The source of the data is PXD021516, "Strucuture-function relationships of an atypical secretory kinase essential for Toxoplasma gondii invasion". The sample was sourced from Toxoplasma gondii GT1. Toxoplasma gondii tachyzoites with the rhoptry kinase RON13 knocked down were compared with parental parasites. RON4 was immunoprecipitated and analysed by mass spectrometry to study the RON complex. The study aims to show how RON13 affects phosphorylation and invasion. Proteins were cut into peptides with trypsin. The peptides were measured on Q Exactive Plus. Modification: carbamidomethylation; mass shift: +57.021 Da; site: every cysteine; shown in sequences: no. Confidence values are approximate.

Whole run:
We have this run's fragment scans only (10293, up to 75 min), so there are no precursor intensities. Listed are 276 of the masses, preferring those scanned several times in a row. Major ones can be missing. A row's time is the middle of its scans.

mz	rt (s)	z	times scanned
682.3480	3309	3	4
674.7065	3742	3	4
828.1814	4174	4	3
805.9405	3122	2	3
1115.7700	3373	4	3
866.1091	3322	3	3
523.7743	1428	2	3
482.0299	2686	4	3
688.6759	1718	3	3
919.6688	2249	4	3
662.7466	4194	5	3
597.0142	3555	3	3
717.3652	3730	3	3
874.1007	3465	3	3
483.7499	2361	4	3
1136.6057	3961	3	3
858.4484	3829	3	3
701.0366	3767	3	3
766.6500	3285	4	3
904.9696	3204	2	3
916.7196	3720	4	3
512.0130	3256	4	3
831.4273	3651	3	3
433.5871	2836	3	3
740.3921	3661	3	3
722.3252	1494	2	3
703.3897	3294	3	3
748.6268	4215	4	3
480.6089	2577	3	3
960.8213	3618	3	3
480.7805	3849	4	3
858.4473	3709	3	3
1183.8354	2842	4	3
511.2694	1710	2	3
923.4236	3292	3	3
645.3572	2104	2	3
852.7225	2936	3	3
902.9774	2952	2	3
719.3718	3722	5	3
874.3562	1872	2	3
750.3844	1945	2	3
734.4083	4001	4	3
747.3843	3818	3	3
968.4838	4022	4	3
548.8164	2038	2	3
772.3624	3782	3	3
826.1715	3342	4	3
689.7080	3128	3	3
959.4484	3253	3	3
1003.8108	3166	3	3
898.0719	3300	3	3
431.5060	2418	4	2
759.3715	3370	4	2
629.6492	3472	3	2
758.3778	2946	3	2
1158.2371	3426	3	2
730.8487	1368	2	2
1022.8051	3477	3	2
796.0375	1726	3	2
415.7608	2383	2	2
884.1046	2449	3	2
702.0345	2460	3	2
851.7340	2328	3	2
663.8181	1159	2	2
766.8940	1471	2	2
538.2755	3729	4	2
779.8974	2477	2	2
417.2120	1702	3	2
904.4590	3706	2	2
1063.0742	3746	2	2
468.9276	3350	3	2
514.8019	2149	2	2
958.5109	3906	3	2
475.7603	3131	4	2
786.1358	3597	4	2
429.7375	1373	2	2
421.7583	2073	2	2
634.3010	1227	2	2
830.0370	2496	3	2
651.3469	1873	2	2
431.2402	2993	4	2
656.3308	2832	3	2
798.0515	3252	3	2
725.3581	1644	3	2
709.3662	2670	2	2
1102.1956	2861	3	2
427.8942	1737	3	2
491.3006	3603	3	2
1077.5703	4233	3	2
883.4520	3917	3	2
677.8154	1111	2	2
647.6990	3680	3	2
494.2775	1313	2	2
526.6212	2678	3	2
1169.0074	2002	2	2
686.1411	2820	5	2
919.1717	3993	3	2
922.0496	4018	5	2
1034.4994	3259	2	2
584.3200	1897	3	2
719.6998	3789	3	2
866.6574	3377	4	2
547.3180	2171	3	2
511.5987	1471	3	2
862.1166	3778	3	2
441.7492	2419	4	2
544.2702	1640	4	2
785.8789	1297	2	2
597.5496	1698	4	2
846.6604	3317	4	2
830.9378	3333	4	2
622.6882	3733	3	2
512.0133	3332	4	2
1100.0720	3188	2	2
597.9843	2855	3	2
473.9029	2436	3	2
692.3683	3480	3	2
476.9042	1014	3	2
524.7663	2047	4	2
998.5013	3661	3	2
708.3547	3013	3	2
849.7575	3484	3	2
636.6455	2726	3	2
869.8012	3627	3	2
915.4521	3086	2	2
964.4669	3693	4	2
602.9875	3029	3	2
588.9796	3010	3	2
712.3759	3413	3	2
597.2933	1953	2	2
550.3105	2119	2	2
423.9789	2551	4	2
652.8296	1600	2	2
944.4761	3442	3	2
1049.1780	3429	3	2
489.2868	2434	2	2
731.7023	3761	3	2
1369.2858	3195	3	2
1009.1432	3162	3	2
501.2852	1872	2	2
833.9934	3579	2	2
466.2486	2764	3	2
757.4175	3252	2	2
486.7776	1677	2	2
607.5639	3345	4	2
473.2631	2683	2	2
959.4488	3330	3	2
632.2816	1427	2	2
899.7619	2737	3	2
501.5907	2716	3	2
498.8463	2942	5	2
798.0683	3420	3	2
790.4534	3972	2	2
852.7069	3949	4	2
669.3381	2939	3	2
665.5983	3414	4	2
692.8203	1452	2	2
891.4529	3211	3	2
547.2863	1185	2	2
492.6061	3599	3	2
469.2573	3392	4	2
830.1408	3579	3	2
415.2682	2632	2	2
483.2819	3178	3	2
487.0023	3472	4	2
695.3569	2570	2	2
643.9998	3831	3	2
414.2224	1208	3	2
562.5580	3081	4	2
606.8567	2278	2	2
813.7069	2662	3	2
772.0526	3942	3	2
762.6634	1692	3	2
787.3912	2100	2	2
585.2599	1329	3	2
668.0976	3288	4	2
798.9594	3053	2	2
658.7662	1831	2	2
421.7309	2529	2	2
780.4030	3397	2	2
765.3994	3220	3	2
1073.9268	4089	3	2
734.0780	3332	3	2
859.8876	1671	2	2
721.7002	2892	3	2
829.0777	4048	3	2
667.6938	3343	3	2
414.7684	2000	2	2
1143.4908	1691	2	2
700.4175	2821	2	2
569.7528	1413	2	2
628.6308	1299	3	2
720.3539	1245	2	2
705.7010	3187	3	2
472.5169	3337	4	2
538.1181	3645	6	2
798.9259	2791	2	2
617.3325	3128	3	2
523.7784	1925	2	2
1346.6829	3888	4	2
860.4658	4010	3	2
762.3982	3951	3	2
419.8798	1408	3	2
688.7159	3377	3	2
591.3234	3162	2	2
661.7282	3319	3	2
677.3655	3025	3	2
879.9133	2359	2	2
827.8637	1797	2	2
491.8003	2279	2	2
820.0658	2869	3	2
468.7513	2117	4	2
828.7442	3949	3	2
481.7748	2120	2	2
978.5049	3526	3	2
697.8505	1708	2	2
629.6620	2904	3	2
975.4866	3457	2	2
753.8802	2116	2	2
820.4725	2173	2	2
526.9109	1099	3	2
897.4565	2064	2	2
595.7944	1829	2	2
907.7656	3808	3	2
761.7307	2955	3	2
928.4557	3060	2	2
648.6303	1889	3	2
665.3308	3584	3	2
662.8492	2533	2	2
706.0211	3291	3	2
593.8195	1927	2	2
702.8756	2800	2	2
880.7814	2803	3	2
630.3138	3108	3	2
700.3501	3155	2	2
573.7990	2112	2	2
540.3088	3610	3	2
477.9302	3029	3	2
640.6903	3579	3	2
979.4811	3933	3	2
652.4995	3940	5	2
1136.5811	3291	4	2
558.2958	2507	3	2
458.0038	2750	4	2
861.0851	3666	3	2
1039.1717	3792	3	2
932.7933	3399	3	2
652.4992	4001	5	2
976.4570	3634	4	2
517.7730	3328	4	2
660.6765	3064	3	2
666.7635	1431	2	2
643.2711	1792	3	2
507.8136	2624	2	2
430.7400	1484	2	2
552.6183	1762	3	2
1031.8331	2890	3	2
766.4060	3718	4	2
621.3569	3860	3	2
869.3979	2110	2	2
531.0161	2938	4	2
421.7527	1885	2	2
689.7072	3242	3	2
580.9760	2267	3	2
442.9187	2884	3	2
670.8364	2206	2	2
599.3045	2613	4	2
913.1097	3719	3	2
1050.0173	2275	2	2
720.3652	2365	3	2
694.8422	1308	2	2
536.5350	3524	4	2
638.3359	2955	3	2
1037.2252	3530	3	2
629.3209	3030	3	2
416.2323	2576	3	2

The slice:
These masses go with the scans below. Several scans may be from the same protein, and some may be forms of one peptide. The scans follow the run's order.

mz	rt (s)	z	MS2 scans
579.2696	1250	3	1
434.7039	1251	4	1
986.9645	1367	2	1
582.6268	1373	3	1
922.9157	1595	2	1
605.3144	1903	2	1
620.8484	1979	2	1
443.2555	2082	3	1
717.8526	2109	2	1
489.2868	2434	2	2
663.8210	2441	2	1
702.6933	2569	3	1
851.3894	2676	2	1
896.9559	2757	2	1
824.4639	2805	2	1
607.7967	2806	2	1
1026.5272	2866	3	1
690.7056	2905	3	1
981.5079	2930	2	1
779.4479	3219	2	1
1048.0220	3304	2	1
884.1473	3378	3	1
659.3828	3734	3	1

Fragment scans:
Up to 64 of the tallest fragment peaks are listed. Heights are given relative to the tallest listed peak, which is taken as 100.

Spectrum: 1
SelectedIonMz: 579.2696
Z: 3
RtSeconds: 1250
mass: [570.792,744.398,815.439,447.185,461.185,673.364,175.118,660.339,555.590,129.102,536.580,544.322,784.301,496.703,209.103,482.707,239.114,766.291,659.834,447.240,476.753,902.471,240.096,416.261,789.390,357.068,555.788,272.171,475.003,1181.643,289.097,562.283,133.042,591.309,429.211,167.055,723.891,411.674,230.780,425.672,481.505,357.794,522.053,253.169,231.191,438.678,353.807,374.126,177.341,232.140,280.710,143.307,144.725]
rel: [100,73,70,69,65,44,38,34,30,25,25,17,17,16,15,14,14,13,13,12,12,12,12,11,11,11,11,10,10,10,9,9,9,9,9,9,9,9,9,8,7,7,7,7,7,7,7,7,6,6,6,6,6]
Interpreted peaks: 133.042 [imm C(cam)], 175.118 [y1], 209.103 [internal-HA], 289.097 [b3], 416.261 [y3], 461.185 [b9++], 476.753 [y8++], 496.703 [b10++], 536.580 [y14+++], 544.322 [y4], 555.590 [y15+++], 555.788 [y10++], 591.309 [y11++], 659.834 [y12++], 673.364 [y5], 744.398 [y6], 766.291 [b8-H2O], 784.301 [b8], 815.439 [y7]
Best hit: AGCEHASAHAAEQLQR
Assignment confidence: confident, 99%

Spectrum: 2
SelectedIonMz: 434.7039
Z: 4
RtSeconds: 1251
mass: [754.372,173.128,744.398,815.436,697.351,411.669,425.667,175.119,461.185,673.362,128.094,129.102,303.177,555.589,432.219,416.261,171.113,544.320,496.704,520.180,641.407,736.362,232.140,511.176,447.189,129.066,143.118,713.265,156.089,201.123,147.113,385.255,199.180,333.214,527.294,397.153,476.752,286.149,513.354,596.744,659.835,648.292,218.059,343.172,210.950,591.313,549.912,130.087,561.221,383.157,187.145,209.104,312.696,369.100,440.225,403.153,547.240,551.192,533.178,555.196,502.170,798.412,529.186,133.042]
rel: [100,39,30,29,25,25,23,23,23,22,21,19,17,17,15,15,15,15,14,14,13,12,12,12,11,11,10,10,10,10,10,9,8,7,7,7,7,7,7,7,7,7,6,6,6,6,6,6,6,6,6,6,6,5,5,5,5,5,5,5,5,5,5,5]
The same neutral mass as scan 1, in a different charge state and at about the same time. Shared peaks include that scan's y3, y4, y5, y6, y7, y8++, y12++ and y15+++.
Interpreted peaks: 129.066 [b2], 133.042 [imm C(cam)], 175.119 [y1], 286.149 [y2-NH3], 303.177 [y2], 416.261 [y3], 440.225 [y12+++], 461.185 [b9++], 476.752 [y8++], 496.704 [b10++], 527.294 [y4-NH3], 544.320 [y4], 555.196 [b5], 555.589 [y15+++], 596.744 [b12++], 659.835 [y12++], 673.362 [y5], 713.265 [b7], 744.398 [y6], 798.412 [y7-NH3], 815.436 [y7]
Best hit: AGCEHASAHAAEQLQR
Assignment confidence: confident, 99%

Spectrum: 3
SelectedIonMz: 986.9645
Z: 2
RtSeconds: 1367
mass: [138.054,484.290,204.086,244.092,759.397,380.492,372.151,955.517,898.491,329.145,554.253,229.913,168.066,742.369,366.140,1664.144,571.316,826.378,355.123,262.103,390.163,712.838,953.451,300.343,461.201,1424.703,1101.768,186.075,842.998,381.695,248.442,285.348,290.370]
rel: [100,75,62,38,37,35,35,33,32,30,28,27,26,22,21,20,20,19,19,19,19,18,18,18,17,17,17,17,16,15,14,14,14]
Interpreted peaks: 244.092 [y2-H2O], 262.103 [y2], 329.145 [internal-AQE], 372.151 [y3-H2O], 390.163 [y3], 461.201 [y4], 484.290 [b5], 554.253 [internal-PVNQD], 571.316 [b6], 712.838 [b14-NH3++], 742.369 [b8-NH3], 759.397 [b8], 955.517 [b10]
Best hit: KNAAVSSTPVNQDEAAQEN
Assignment confidence: probable, 90%

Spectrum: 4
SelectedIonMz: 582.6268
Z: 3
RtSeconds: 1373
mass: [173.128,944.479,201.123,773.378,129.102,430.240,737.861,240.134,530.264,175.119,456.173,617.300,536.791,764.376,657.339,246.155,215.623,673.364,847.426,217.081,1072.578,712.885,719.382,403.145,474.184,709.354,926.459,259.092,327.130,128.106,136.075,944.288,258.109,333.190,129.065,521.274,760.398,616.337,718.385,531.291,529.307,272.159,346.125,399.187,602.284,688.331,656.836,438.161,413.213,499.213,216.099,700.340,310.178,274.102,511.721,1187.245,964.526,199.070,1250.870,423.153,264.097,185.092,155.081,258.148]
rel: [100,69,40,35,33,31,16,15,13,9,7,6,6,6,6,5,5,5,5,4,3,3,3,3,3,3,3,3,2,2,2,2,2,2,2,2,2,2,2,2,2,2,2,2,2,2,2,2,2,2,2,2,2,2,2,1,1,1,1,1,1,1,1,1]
Interpreted peaks: 129.065 [internal-AG], 173.128 [a2], 175.119 [y1], 185.092 [internal-PS], 199.070 [internal-SE-H2O], 201.123 [b2], 215.623 [y4++], 216.099 [internal-AGS], 217.081 [internal-SE], 246.155 [y2], 259.092 [internal-EE], 272.159 [b3], 274.102 [internal-GSE], 333.190 [y3], 346.125 [internal-SEE], 403.145 [internal-GSEE], 413.213 [y4-NH3], 430.240 [y4], 529.307 [y5], 536.791 [y11++], 616.337 [y6], 656.836 [y13-H2O++], 673.364 [y7], 700.340 [y14-H2O++], 709.354 [y14++], 737.861 [y15++], 760.398 [y8], 764.376 [y16-H2O++], 773.378 [y16++], 847.426 [y9], 926.459 [y10-H2O], 944.479 [y10], 1072.578 [y11]
Best hit: SLAGSEEKPSSGSVPSAR
Assignment confidence: confident, 99%

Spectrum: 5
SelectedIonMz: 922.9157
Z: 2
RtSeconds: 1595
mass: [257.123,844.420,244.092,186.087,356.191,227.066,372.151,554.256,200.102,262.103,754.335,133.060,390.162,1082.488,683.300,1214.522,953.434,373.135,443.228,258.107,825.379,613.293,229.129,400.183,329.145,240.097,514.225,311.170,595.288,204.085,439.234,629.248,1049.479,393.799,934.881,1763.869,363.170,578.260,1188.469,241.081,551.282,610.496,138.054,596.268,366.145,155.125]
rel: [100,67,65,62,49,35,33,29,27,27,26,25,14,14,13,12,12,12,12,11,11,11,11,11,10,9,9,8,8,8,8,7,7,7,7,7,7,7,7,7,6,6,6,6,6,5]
Against scan 3, the neutral mass is about 128.10 Da lighter. Recurring here: scan 3's y2 and y3. Shifted by that mass: that scan's b5 to 356.191 (b4 here), b6 to 443.228 (b5 here).
Interpreted peaks: 133.060 [y1], 186.087 [b2], 200.102 [internal-AQ], 229.129 [a3], 240.097 [b3-NH3], 244.092 [y2-H2O], 257.123 [b3], 258.107 [internal-QE], 262.103 [y2], 311.170 [internal-PVN], 329.145 [internal-AQE], 356.191 [b4], 372.151 [y3-H2O], 373.135 [y3-NH3], 390.162 [y3], 400.183 [internal-EAAQ], 443.228 [b5], 514.225 [y5-H2O], 554.256 [internal-PVNQD], 613.293 [b7-H2O], 683.300 [internal-PVNQDE], 1214.522 [y11]
Best hit: NAAVSSTPVNQDEAAQEN
Assignment confidence: probable, 90%

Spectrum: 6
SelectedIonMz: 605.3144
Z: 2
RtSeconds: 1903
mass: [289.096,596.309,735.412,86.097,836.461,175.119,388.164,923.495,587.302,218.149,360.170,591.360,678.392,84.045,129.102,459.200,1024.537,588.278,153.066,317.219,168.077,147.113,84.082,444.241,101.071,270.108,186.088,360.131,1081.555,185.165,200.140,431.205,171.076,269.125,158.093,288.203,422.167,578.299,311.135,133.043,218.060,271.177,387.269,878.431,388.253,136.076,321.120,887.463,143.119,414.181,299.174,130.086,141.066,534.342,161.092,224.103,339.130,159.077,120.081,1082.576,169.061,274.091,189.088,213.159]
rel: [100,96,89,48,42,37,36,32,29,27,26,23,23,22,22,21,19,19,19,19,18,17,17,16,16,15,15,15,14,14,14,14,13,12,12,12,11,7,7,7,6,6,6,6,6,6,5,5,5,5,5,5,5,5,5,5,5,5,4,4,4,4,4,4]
Interpreted peaks: 84.045 [imm Q-NH3], 86.097 [imm L/I], 101.071 [a1], 120.081 [imm F], 141.066 [internal-GT-H2O], 158.093 [a2], 159.077 [internal-GT], 161.092 [internal-TS-CO], 168.077 [b2-H2O], 169.061 [b2-NH3], 171.076 [internal-TS-H2O], 175.119 [y1], 185.165 [internal-VL-CO], 186.088 [b2], 189.088 [internal-TS], 213.159 [internal-VL], 269.125 [b3-H2O], 270.108 [b3-NH3], 271.177 [y2-NH3], 288.203 [y2], 387.269 [y3], 534.342 [y4], 591.360 [y5], 596.309 [precursor-H2O++], 678.392 [y6], 735.412 [y7], 836.461 [y8], 923.495 [y9], 1024.537 [y10], 1081.555 [y11]
Best hit: QGTSTGSGFVLR
Assignment confidence: confident, 99%

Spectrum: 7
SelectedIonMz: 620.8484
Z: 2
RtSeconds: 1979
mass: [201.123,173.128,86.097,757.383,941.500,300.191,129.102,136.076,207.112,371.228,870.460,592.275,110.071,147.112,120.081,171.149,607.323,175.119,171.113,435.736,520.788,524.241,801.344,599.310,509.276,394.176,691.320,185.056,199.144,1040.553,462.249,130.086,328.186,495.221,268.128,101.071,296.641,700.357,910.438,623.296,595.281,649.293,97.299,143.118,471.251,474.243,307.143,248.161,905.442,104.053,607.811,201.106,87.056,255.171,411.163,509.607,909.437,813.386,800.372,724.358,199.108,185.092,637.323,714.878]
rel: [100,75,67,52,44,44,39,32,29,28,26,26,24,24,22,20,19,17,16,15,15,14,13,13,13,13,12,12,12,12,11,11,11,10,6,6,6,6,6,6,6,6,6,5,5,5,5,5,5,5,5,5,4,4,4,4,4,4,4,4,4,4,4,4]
Interpreted peaks: 86.097 [imm L/I], 110.071 [imm H], 129.102 [y1-H2O], 130.086 [y1-NH3], 143.118 [internal-VA-CO], 147.112 [y1], 171.113 [internal-VA], 173.128 [a2], 201.123 [b2], 300.191 [b3], 371.228 [b4], 411.163 [internal-GTHD], 435.736 [y8++], 462.249 [y4], 471.251 [y9++], 520.788 [y10++], 599.310 [y5], 700.357 [y6], 757.383 [y7], 870.460 [y8], 941.500 [y9], 1040.553 [y10]
Best hit: SLVAIGTHDLSK
Assignment confidence: confident, 99%

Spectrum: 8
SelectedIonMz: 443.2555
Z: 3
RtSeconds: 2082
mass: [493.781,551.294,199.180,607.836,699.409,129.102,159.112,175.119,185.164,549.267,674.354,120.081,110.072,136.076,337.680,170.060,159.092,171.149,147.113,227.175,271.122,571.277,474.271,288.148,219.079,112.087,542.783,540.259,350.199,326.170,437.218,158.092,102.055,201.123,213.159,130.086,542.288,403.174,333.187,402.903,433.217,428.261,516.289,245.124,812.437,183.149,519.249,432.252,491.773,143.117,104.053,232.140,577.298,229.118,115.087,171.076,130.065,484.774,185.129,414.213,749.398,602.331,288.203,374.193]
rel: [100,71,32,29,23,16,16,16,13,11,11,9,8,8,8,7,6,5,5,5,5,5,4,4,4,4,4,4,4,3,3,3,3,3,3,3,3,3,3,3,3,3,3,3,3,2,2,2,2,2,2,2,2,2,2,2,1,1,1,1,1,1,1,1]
Interpreted peaks: 104.053 [imm M], 112.087 [imm R-NH3], 158.092 [y1-NH3], 175.119 [y1], 185.164 [internal-LV-CO], 199.180 [a2], 201.123 [internal-ID-CO], 213.159 [internal-LV], 227.175 [b2], 229.118 [internal-ID], 245.124 [y2-NH3], 288.148 [internal-MR], 333.187 [y3], 403.174 [internal-DMR], 428.261 [y8++], 432.252 [y4], 484.774 [y9-H2O++], 493.781 [y9++], 542.288 [y10-H2O++], 542.783 [y10-NH3++], 551.294 [y10++], 607.836 [y11++], 699.409 [y7]
Best hit: IIDMRPGLVASR
Assignment confidence: confident, 99%

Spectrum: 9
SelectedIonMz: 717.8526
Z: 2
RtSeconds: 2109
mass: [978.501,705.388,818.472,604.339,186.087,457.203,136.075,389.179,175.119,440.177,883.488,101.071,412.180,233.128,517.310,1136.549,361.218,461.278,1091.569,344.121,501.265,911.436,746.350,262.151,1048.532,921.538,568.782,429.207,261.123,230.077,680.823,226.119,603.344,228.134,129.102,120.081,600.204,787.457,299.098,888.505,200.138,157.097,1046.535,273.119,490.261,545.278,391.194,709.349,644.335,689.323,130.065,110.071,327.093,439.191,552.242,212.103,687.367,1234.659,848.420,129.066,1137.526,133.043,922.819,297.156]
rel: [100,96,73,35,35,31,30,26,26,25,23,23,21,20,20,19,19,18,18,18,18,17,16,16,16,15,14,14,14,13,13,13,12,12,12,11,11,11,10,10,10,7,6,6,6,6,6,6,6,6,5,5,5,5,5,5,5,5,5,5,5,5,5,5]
Interpreted peaks: 129.102 [internal-GV-CO], 133.043 [imm C(cam)], 157.097 [internal-GV], 175.119 [y1], 200.138 [internal-NL-CO], 228.134 [internal-NL], 230.077 [b3], 262.151 [y2], 327.093 [b4-NH3], 344.121 [b4], 361.218 [y3], 429.207 [a5], 439.191 [b5-H2O], 440.177 [b5-NH3], 457.203 [b5], 517.310 [y5], 600.204 [b6-NH3], 604.339 [y6], 680.823 [y13-NH3++], 705.388 [y7], 818.472 [y8], 978.501 [y9]
Best hit: GGDNLCITSGVVSR
Assignment confidence: confident, 99%

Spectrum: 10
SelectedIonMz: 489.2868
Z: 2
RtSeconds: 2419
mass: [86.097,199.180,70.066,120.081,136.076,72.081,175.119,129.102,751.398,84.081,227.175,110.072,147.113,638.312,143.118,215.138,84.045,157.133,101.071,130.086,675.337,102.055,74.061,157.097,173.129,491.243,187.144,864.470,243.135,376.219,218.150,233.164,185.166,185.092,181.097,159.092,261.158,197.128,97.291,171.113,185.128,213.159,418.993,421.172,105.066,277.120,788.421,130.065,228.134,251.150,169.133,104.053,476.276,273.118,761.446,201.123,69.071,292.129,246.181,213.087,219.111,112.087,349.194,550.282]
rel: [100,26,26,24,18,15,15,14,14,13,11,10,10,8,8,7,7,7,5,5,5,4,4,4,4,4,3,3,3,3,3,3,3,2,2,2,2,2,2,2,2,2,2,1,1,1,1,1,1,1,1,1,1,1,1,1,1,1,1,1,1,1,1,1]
Interpreted peaks: 84.081 [imm K-NH3], 86.097 [imm L/I], 120.081 [imm F], 129.102 [y1-H2O], 130.086 [y1-NH3], 147.113 [y1], 199.180 [a2], 201.123 [y2-NH3], 218.150 [y2], 227.175 [b2], 233.164 [internal-IF-CO], 261.158 [internal-IF], 376.219 [y4], 421.172 [internal-FDSA], 491.243 [y5], 638.312 [y6], 751.398 [y7]
Best hit: ILIFDSAAK
Assignment confidence: confident, 99%

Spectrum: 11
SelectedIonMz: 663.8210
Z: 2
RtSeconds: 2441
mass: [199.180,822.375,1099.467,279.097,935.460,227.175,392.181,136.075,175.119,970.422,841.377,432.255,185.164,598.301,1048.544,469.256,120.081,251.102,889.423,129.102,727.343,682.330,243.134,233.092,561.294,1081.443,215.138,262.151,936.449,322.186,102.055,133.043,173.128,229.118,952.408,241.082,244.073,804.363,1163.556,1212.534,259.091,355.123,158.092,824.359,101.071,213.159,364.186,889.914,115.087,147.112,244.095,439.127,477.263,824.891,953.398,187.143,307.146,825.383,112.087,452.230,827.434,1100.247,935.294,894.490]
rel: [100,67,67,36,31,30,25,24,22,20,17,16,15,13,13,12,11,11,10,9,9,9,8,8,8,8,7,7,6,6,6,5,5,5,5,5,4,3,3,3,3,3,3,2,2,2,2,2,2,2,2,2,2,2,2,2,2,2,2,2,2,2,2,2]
Interpreted peaks: 102.055 [imm E], 112.087 [imm R-NH3], 133.043 [imm C(cam)], 136.075 [imm Y], 158.092 [y1-NH3], 175.119 [y1], 251.102 [a2], 262.151 [y2], 279.097 [b2], 364.186 [a3], 392.181 [b3], 432.255 [y4], 561.294 [y5], 804.363 [y7-H2O], 822.375 [y7], 935.460 [y8], 952.408 [b8], 1048.544 [y9]
Best hit: YDLLCTEGISR
Assignment confidence: confident, 99%

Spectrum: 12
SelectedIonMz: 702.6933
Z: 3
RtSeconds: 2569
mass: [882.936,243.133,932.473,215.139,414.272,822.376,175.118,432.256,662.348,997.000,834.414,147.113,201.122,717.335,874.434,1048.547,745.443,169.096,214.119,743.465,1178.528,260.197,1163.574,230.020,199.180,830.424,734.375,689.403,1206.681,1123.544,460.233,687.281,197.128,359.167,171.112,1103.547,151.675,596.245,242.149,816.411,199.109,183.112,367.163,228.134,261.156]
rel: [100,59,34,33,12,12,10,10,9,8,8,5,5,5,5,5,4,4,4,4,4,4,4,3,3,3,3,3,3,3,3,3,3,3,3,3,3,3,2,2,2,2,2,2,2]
Relative to scan 11, the neutral mass is about 779.43 Da heavier. Recurring here: scan 11's y1, y4, y7 and y9.
Interpreted peaks: 169.096 [internal-PA], 171.112 [internal-GI], 175.118 [y1], 183.112 [internal-IS-H2O], 197.128 [internal-VP], 201.122 [internal-IS], 215.139 [a2], 243.133 [b2], 432.256 [y4], 662.348 [y6], 717.335 [internal-PANRYD], 822.376 [y7], 834.414 [y14++], 874.434 [y15-NH3++], 882.936 [y15++], 932.473 [y16++], 997.000 [y17++], 1048.547 [y9], 1163.574 [y10]
Best hit: IEVPANRYDLLCTEGISR
Assignment confidence: confident, 99%

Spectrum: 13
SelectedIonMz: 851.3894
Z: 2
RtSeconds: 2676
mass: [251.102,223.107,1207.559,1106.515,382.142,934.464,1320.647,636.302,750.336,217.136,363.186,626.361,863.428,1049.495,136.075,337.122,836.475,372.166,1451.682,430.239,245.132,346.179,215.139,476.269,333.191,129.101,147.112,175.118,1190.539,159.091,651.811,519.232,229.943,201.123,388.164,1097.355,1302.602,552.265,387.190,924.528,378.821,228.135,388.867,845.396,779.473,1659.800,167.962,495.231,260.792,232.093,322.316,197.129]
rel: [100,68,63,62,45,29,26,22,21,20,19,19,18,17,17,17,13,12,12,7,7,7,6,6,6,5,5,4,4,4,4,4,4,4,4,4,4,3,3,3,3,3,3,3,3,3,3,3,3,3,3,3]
Interpreted peaks: 129.101 [y1-H2O], 136.075 [imm Y], 147.112 [y1], 197.129 [internal-LT-H2O], 201.123 [internal-LS], 215.139 [internal-LT], 217.136 [internal-ML-CO], 223.107 [a2], 228.135 [internal-LN], 245.132 [internal-ML], 251.102 [b2], 346.179 [internal-MLT], 363.186 [y3], 382.142 [b3], 388.164 [internal-LNC], 476.269 [y4], 495.231 [b4], 636.302 [y5], 651.811 [y12-H2O++], 750.336 [y6], 863.428 [y7], 934.464 [y8], 1049.495 [y9], 1106.515 [y10], 1190.539 [y11-NH3], 1207.559 [y11], 1320.647 [y12], 1451.682 [y13]
Best hit: SYMLTGDALNCLSEK
Assignment confidence: probable, 90%

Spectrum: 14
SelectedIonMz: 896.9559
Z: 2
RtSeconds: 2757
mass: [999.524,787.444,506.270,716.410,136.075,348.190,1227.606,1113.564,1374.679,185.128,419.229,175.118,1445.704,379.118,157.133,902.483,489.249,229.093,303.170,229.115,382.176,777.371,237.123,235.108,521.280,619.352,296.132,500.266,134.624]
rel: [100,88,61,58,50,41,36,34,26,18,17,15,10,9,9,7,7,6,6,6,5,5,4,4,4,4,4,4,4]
Interpreted peaks: 136.075 [imm Y], 157.133 [a2], 175.118 [y1], 185.128 [b2], 229.093 [internal-NN], 235.108 [internal-YA], 348.190 [b3], 382.176 [internal-YAF], 419.229 [b4], 489.249 [y4-NH3], 500.266 [y9++], 506.270 [y4], 619.352 [y5], 716.410 [y6], 787.444 [y7], 999.524 [y9], 1113.564 [y10], 1227.606 [y11], 1374.679 [y12], 1445.704 [y13]
Best hit: ALYAFNNPDAPLPAYR
Assignment confidence: confident, 99%

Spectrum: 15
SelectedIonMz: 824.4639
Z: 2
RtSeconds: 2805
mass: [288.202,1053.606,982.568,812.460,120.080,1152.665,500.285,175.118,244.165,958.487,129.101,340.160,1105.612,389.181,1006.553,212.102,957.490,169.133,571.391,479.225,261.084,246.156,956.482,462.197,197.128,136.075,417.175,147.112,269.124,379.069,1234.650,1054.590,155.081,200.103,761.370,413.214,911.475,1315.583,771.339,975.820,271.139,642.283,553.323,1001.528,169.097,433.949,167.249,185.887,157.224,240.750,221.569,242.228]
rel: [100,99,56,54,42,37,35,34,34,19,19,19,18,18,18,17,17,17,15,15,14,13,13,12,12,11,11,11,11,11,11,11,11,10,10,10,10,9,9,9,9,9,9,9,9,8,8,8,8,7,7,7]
Interpreted peaks: 129.101 [a2], 155.081 [internal-GP], 175.118 [y1], 200.103 [internal-GAA], 212.102 [internal-PN], 269.124 [internal-GPN], 288.202 [y2], 340.160 [internal-PNQ], 413.214 [internal-NQVA], 479.225 [b5-NH3], 500.285 [y4], 812.460 [y8], 982.568 [y10], 1053.606 [y11], 1152.665 [y12]
Best hit: VGPNQVAGLGAAIPDLR
Assignment confidence: probable, 90%

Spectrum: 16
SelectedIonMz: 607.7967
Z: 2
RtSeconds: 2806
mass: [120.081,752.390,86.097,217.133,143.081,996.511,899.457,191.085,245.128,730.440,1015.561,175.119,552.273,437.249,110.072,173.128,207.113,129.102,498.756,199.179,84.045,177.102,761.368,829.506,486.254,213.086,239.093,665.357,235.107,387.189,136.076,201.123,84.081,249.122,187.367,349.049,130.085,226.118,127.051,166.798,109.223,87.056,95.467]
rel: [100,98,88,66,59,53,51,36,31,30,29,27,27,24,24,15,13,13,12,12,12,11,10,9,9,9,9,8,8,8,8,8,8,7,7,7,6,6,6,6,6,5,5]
Interpreted peaks: 86.097 [imm L/I], 120.081 [imm F], 136.076 [imm Y], 173.128 [internal-SL-CO], 175.119 [y1], 191.085 [a2], 201.123 [internal-SL], 207.113 [internal-FS-CO], 217.133 [internal-PF-CO], 235.107 [internal-FS], 245.128 [internal-PF], 437.249 [y3], 498.756 [y8++], 552.273 [y4], 665.357 [y5], 752.390 [y6], 899.457 [y7], 996.511 [y8]
Best hit: SMPFSLDYVR
Assignment confidence: confident, 99%

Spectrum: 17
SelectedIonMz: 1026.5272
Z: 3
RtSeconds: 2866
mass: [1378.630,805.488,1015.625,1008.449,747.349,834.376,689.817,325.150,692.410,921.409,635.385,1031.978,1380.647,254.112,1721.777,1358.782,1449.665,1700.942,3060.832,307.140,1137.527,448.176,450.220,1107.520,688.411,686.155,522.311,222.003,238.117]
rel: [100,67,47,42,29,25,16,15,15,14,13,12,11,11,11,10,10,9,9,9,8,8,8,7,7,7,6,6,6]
Interpreted peaks: 450.220 [y4], 522.311 [b5], 635.385 [b6], 689.817 [y14++], 692.410 [b7], 747.349 [y7], 805.488 [b8], 834.376 [y8], 921.409 [y9], 1008.449 [y10], 1015.625 [b10], 1031.978 [y22++], 1107.520 [y11], 1378.630 [y14], 1449.665 [y15]
Best hit: HLASLLGLPLPASSPSSAPSSVSSSPAESSEK
Assignment confidence: probable, 90%

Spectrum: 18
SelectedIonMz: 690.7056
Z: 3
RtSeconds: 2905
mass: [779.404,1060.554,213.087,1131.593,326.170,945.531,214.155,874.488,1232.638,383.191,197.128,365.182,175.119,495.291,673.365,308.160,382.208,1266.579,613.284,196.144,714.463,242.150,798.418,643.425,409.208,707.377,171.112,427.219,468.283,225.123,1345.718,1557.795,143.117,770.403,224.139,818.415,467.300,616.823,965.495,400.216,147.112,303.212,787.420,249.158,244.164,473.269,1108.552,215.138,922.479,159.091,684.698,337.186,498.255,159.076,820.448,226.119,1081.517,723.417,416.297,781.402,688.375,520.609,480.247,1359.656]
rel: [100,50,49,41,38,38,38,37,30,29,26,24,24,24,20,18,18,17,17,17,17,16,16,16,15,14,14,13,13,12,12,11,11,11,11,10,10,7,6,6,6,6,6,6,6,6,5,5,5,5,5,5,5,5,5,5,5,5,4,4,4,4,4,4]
Interpreted peaks: 143.117 [internal-GI-CO], 159.076 [internal-TG], 171.112 [internal-GI], 175.119 [y1], 197.128 [internal-LT-H2O], 213.087 [internal-PD], 214.155 [a2], 215.138 [internal-LT], 224.139 [b2-H2O], 225.123 [b2-NH3], 242.150 [b2], 303.212 [y2], 326.170 [b3-NH3], 382.208 [b4-H2O], 383.191 [b4-NH3], 400.216 [b4], 416.297 [y3], 427.219 [internal-PDLT], 473.269 [y8++], 495.291 [b5-H2O], 498.255 [internal-PDLTA], 613.284 [internal-PDLTAD], 616.823 [y11++], 643.425 [y5], 673.365 [y12++], 684.698 [precursor-H2O+++], 707.377 [b7-H2O], 714.463 [y6], 770.403 [y14-H2O++], 779.404 [y14++], 820.448 [b8-H2O], 874.488 [y7], 922.479 [b9-NH3], 945.531 [y8], 1060.554 [y9], 1108.552 [b11-NH3], 1131.593 [y10], 1232.638 [y11], 1345.718 [y12], 1557.795 [y14]
Best hit: QLTGIPDLTADACANLLKR
Assignment confidence: confident, 99%

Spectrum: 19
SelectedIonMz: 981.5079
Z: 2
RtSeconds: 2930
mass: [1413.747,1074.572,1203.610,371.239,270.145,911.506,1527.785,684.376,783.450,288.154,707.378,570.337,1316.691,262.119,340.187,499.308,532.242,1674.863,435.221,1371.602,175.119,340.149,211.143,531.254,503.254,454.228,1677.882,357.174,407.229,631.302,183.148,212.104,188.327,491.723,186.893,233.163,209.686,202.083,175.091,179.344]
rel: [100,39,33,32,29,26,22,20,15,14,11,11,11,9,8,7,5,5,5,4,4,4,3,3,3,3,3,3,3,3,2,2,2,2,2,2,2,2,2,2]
Interpreted peaks: 175.119 [y1], 183.148 [internal-PL-CO], 211.143 [internal-PL], 212.104 [internal-NP], 262.119 [internal-FN], 270.145 [b3-H2O], 288.154 [b3], 340.187 [internal-PLE], 371.239 [y3], 407.229 [a4], 435.221 [b4], 454.228 [internal-NPLE], 499.308 [y4], 531.254 [b5-H2O], 532.242 [b5-NH3], 570.337 [y5], 684.376 [y6], 707.378 [y12++], 783.450 [y7], 911.506 [y8], 1074.572 [y9], 1203.610 [y10], 1316.691 [y11], 1413.747 [y12], 1527.785 [y13], 1674.863 [y14]
Best hit: SSLFNPLEYQVNAQPVR
Assignment confidence: confident, 99%

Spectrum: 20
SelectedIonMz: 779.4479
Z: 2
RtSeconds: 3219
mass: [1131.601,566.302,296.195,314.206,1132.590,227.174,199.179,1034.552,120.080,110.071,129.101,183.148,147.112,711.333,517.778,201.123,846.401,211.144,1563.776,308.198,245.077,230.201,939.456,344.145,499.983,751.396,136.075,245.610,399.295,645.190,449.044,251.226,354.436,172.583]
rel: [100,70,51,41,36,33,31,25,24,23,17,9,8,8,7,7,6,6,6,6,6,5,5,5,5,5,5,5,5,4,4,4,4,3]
Interpreted peaks: 120.080 [imm F], 129.101 [y1-H2O], 147.112 [y1], 183.148 [internal-LP-CO], 199.179 [a2], 201.123 [internal-LS], 211.144 [internal-LP], 227.174 [b2], 296.195 [b3-H2O], 308.198 [internal-LPP], 314.206 [b3], 517.778 [y9++], 566.302 [y10++], 711.333 [y6], 1034.552 [y9], 1131.601 [y10]
Best hit: ILSLPPIINSEFSK
Assignment confidence: probable, 90%

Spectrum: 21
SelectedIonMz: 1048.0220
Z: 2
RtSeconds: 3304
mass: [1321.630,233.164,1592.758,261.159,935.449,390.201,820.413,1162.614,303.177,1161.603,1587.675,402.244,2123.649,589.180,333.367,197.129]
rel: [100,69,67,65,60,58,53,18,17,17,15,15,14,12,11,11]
Interpreted peaks: 233.164 [a2], 261.159 [b2], 303.177 [y3], 390.201 [b3], 402.244 [y4], 820.413 [y8], 935.449 [y9], 1161.603 [y11], 1162.614 [y11 isotope], 1321.630 [y12], 1592.758 [y15]
Best hit: LFEIGDVCLLDSTTEVGAR
Assignment confidence: confident, 99%

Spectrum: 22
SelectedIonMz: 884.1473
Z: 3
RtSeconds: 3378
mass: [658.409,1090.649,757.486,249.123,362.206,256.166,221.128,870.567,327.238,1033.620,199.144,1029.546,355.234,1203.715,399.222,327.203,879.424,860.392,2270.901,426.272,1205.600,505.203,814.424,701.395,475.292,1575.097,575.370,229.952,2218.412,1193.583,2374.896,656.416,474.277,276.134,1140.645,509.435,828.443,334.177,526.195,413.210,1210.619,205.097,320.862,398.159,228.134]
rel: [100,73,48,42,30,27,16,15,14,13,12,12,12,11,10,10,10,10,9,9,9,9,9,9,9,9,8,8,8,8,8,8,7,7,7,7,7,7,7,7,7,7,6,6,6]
Interpreted peaks: 199.144 [b2], 205.097 [internal-GF], 228.134 [internal-NI], 256.166 [b3], 276.134 [internal-FQ], 327.203 [internal-VGVA], 327.238 [a4], 334.177 [internal-IGY], 355.234 [b4], 399.222 [internal-VPTT], 426.272 [b5], 658.409 [y6], 701.395 [b7], 757.486 [y7], 870.567 [y8], 1033.620 [y9], 1090.649 [y10], 1203.715 [y11], 1205.600 [b12]
Best hit: VVGVAFQGFDNAQNIGYIVPTTVIK
Assignment confidence: confident, 99%

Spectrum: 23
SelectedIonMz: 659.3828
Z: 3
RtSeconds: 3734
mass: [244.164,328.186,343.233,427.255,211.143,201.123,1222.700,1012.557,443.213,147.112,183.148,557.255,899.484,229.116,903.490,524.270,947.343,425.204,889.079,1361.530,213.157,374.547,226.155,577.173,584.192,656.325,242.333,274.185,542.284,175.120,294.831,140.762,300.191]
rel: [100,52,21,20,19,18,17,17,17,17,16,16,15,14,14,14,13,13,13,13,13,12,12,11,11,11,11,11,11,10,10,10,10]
Interpreted peaks: 147.112 [y1], 183.148 [internal-PL-CO], 201.123 [a2], 211.143 [internal-PL], 213.157 [internal-VL], 226.155 [y2-H2O], 229.116 [b2], 244.164 [y2], 300.191 [a3], 328.186 [b3], 343.233 [y3], 425.204 [b4-H2O], 427.255 [internal-VDVL], 443.213 [b4], 524.270 [b5-H2O], 542.284 [b5], 899.484 [y8], 1012.557 [y9], 1222.700 [y11]
Best hit: EVVDVLVPLIEENALVPK
Assignment confidence: confident, 99%

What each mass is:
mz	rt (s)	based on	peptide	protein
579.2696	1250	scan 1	AGCEHASAHAAEQLQR	phenylalanine--tRNA ligase (S7USY3)
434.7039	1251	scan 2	AGCEHASAHAAEQLQR	phenylalanine--tRNA ligase (S7USY3)
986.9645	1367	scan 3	KNAAVSSTPVNQDEAAQEN	Putative ubiquitin (A0A125YL82)
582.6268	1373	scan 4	SLAGSEEKPSSGSVPSAR	Uncharacterized protein (S7VPF1)
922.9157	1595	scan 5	NAAVSSTPVNQDEAAQEN	Putative ubiquitin (A0A125YL82)
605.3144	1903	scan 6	QGTSTGSGFVLR	Serine protease (S7W4F3)
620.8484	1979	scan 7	SLVAIGTHDLSK	phenylalanine--tRNA ligase (S7USY3)
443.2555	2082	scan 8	IIDMRPGLVASR	Putative ubiquitin (A0A125YL82)
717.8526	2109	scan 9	GGDNLCITSGVVSR	Serine protease (S7W4F3)
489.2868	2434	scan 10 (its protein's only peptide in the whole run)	ILIFDSAAK	Sec1 family protein (S7VWX8) (rests on one peptide)
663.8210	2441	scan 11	YDLLCTEGISR	phenylalanine--tRNA ligase (S7USY3)
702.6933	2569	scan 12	IEVPANRYDLLCTEGISR	phenylalanine--tRNA ligase (S7USY3)
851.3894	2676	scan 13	SYMLTGDALNCLSEK	phenylalanine--tRNA ligase (S7USY3)
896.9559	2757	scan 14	ALYAFNNPDAPLPAYR	phenylalanine--tRNA ligase (S7USY3)
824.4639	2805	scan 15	VGPNQVAGLGAAIPDLR	Uncharacterized protein (S7VPF1)
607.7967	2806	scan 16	SMPFSLDYVR	phenylalanine--tRNA ligase (S7USY3)
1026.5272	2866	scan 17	HLASLLGLPLPASSPSSAPSSVSSSPAESSEK	Serine protease (S7W4F3)
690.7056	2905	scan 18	QLTGIPDLTADACANLLKR	phenylalanine--tRNA ligase (S7USY3)
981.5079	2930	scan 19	SSLFNPLEYQVNAQPVR	phenylalanine--tRNA ligase (S7USY3)
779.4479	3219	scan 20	ILSLPPIINSEFSK	phenylalanine--tRNA ligase (S7USY3)
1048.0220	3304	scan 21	LFEIGDVCLLDSTTEVGAR	phenylalanine--tRNA ligase (S7USY3)
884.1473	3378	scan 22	VVGVAFQGFDNAQNIGYIVPTTVIK	Serine protease (S7W4F3)
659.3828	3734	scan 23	EVVDVLVPLIEENALVPK	Serine protease (S7W4F3)

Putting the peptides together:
- Scans 1, 2, 7, 11, 12, 13, 14, 16, 18, 19, 20 and 21: 11 peptides of phenylalanine--tRNA ligase (TGGT1_306960, S7USY3). These scans cover residues 53-86, 143-154, 218-231, 318-346, 397-411, 448-464, 501-519 and 574-589 of its 675 residues.
- Scans 3, 5 and 8: 3 peptides of Putative ubiquitin (TGGT1_248460, A0A125YL82). These scans cover residues 40-51 and 198-216 of its 216 residues.
- Scans 4 and 15: 2 peptides of Uncharacterized protein (TGGT1_220510, S7VPF1). These scans cover residues 22-39 and 199-215 of its 612 residues.
- Scans 6, 9, 17, 22 and 23: 5 peptides of Serine protease (TGGT1_290840, S7W4F3). These scans cover residues 439-450, 529-542, 579-603, 775-792 and 884-915 of its 960 residues.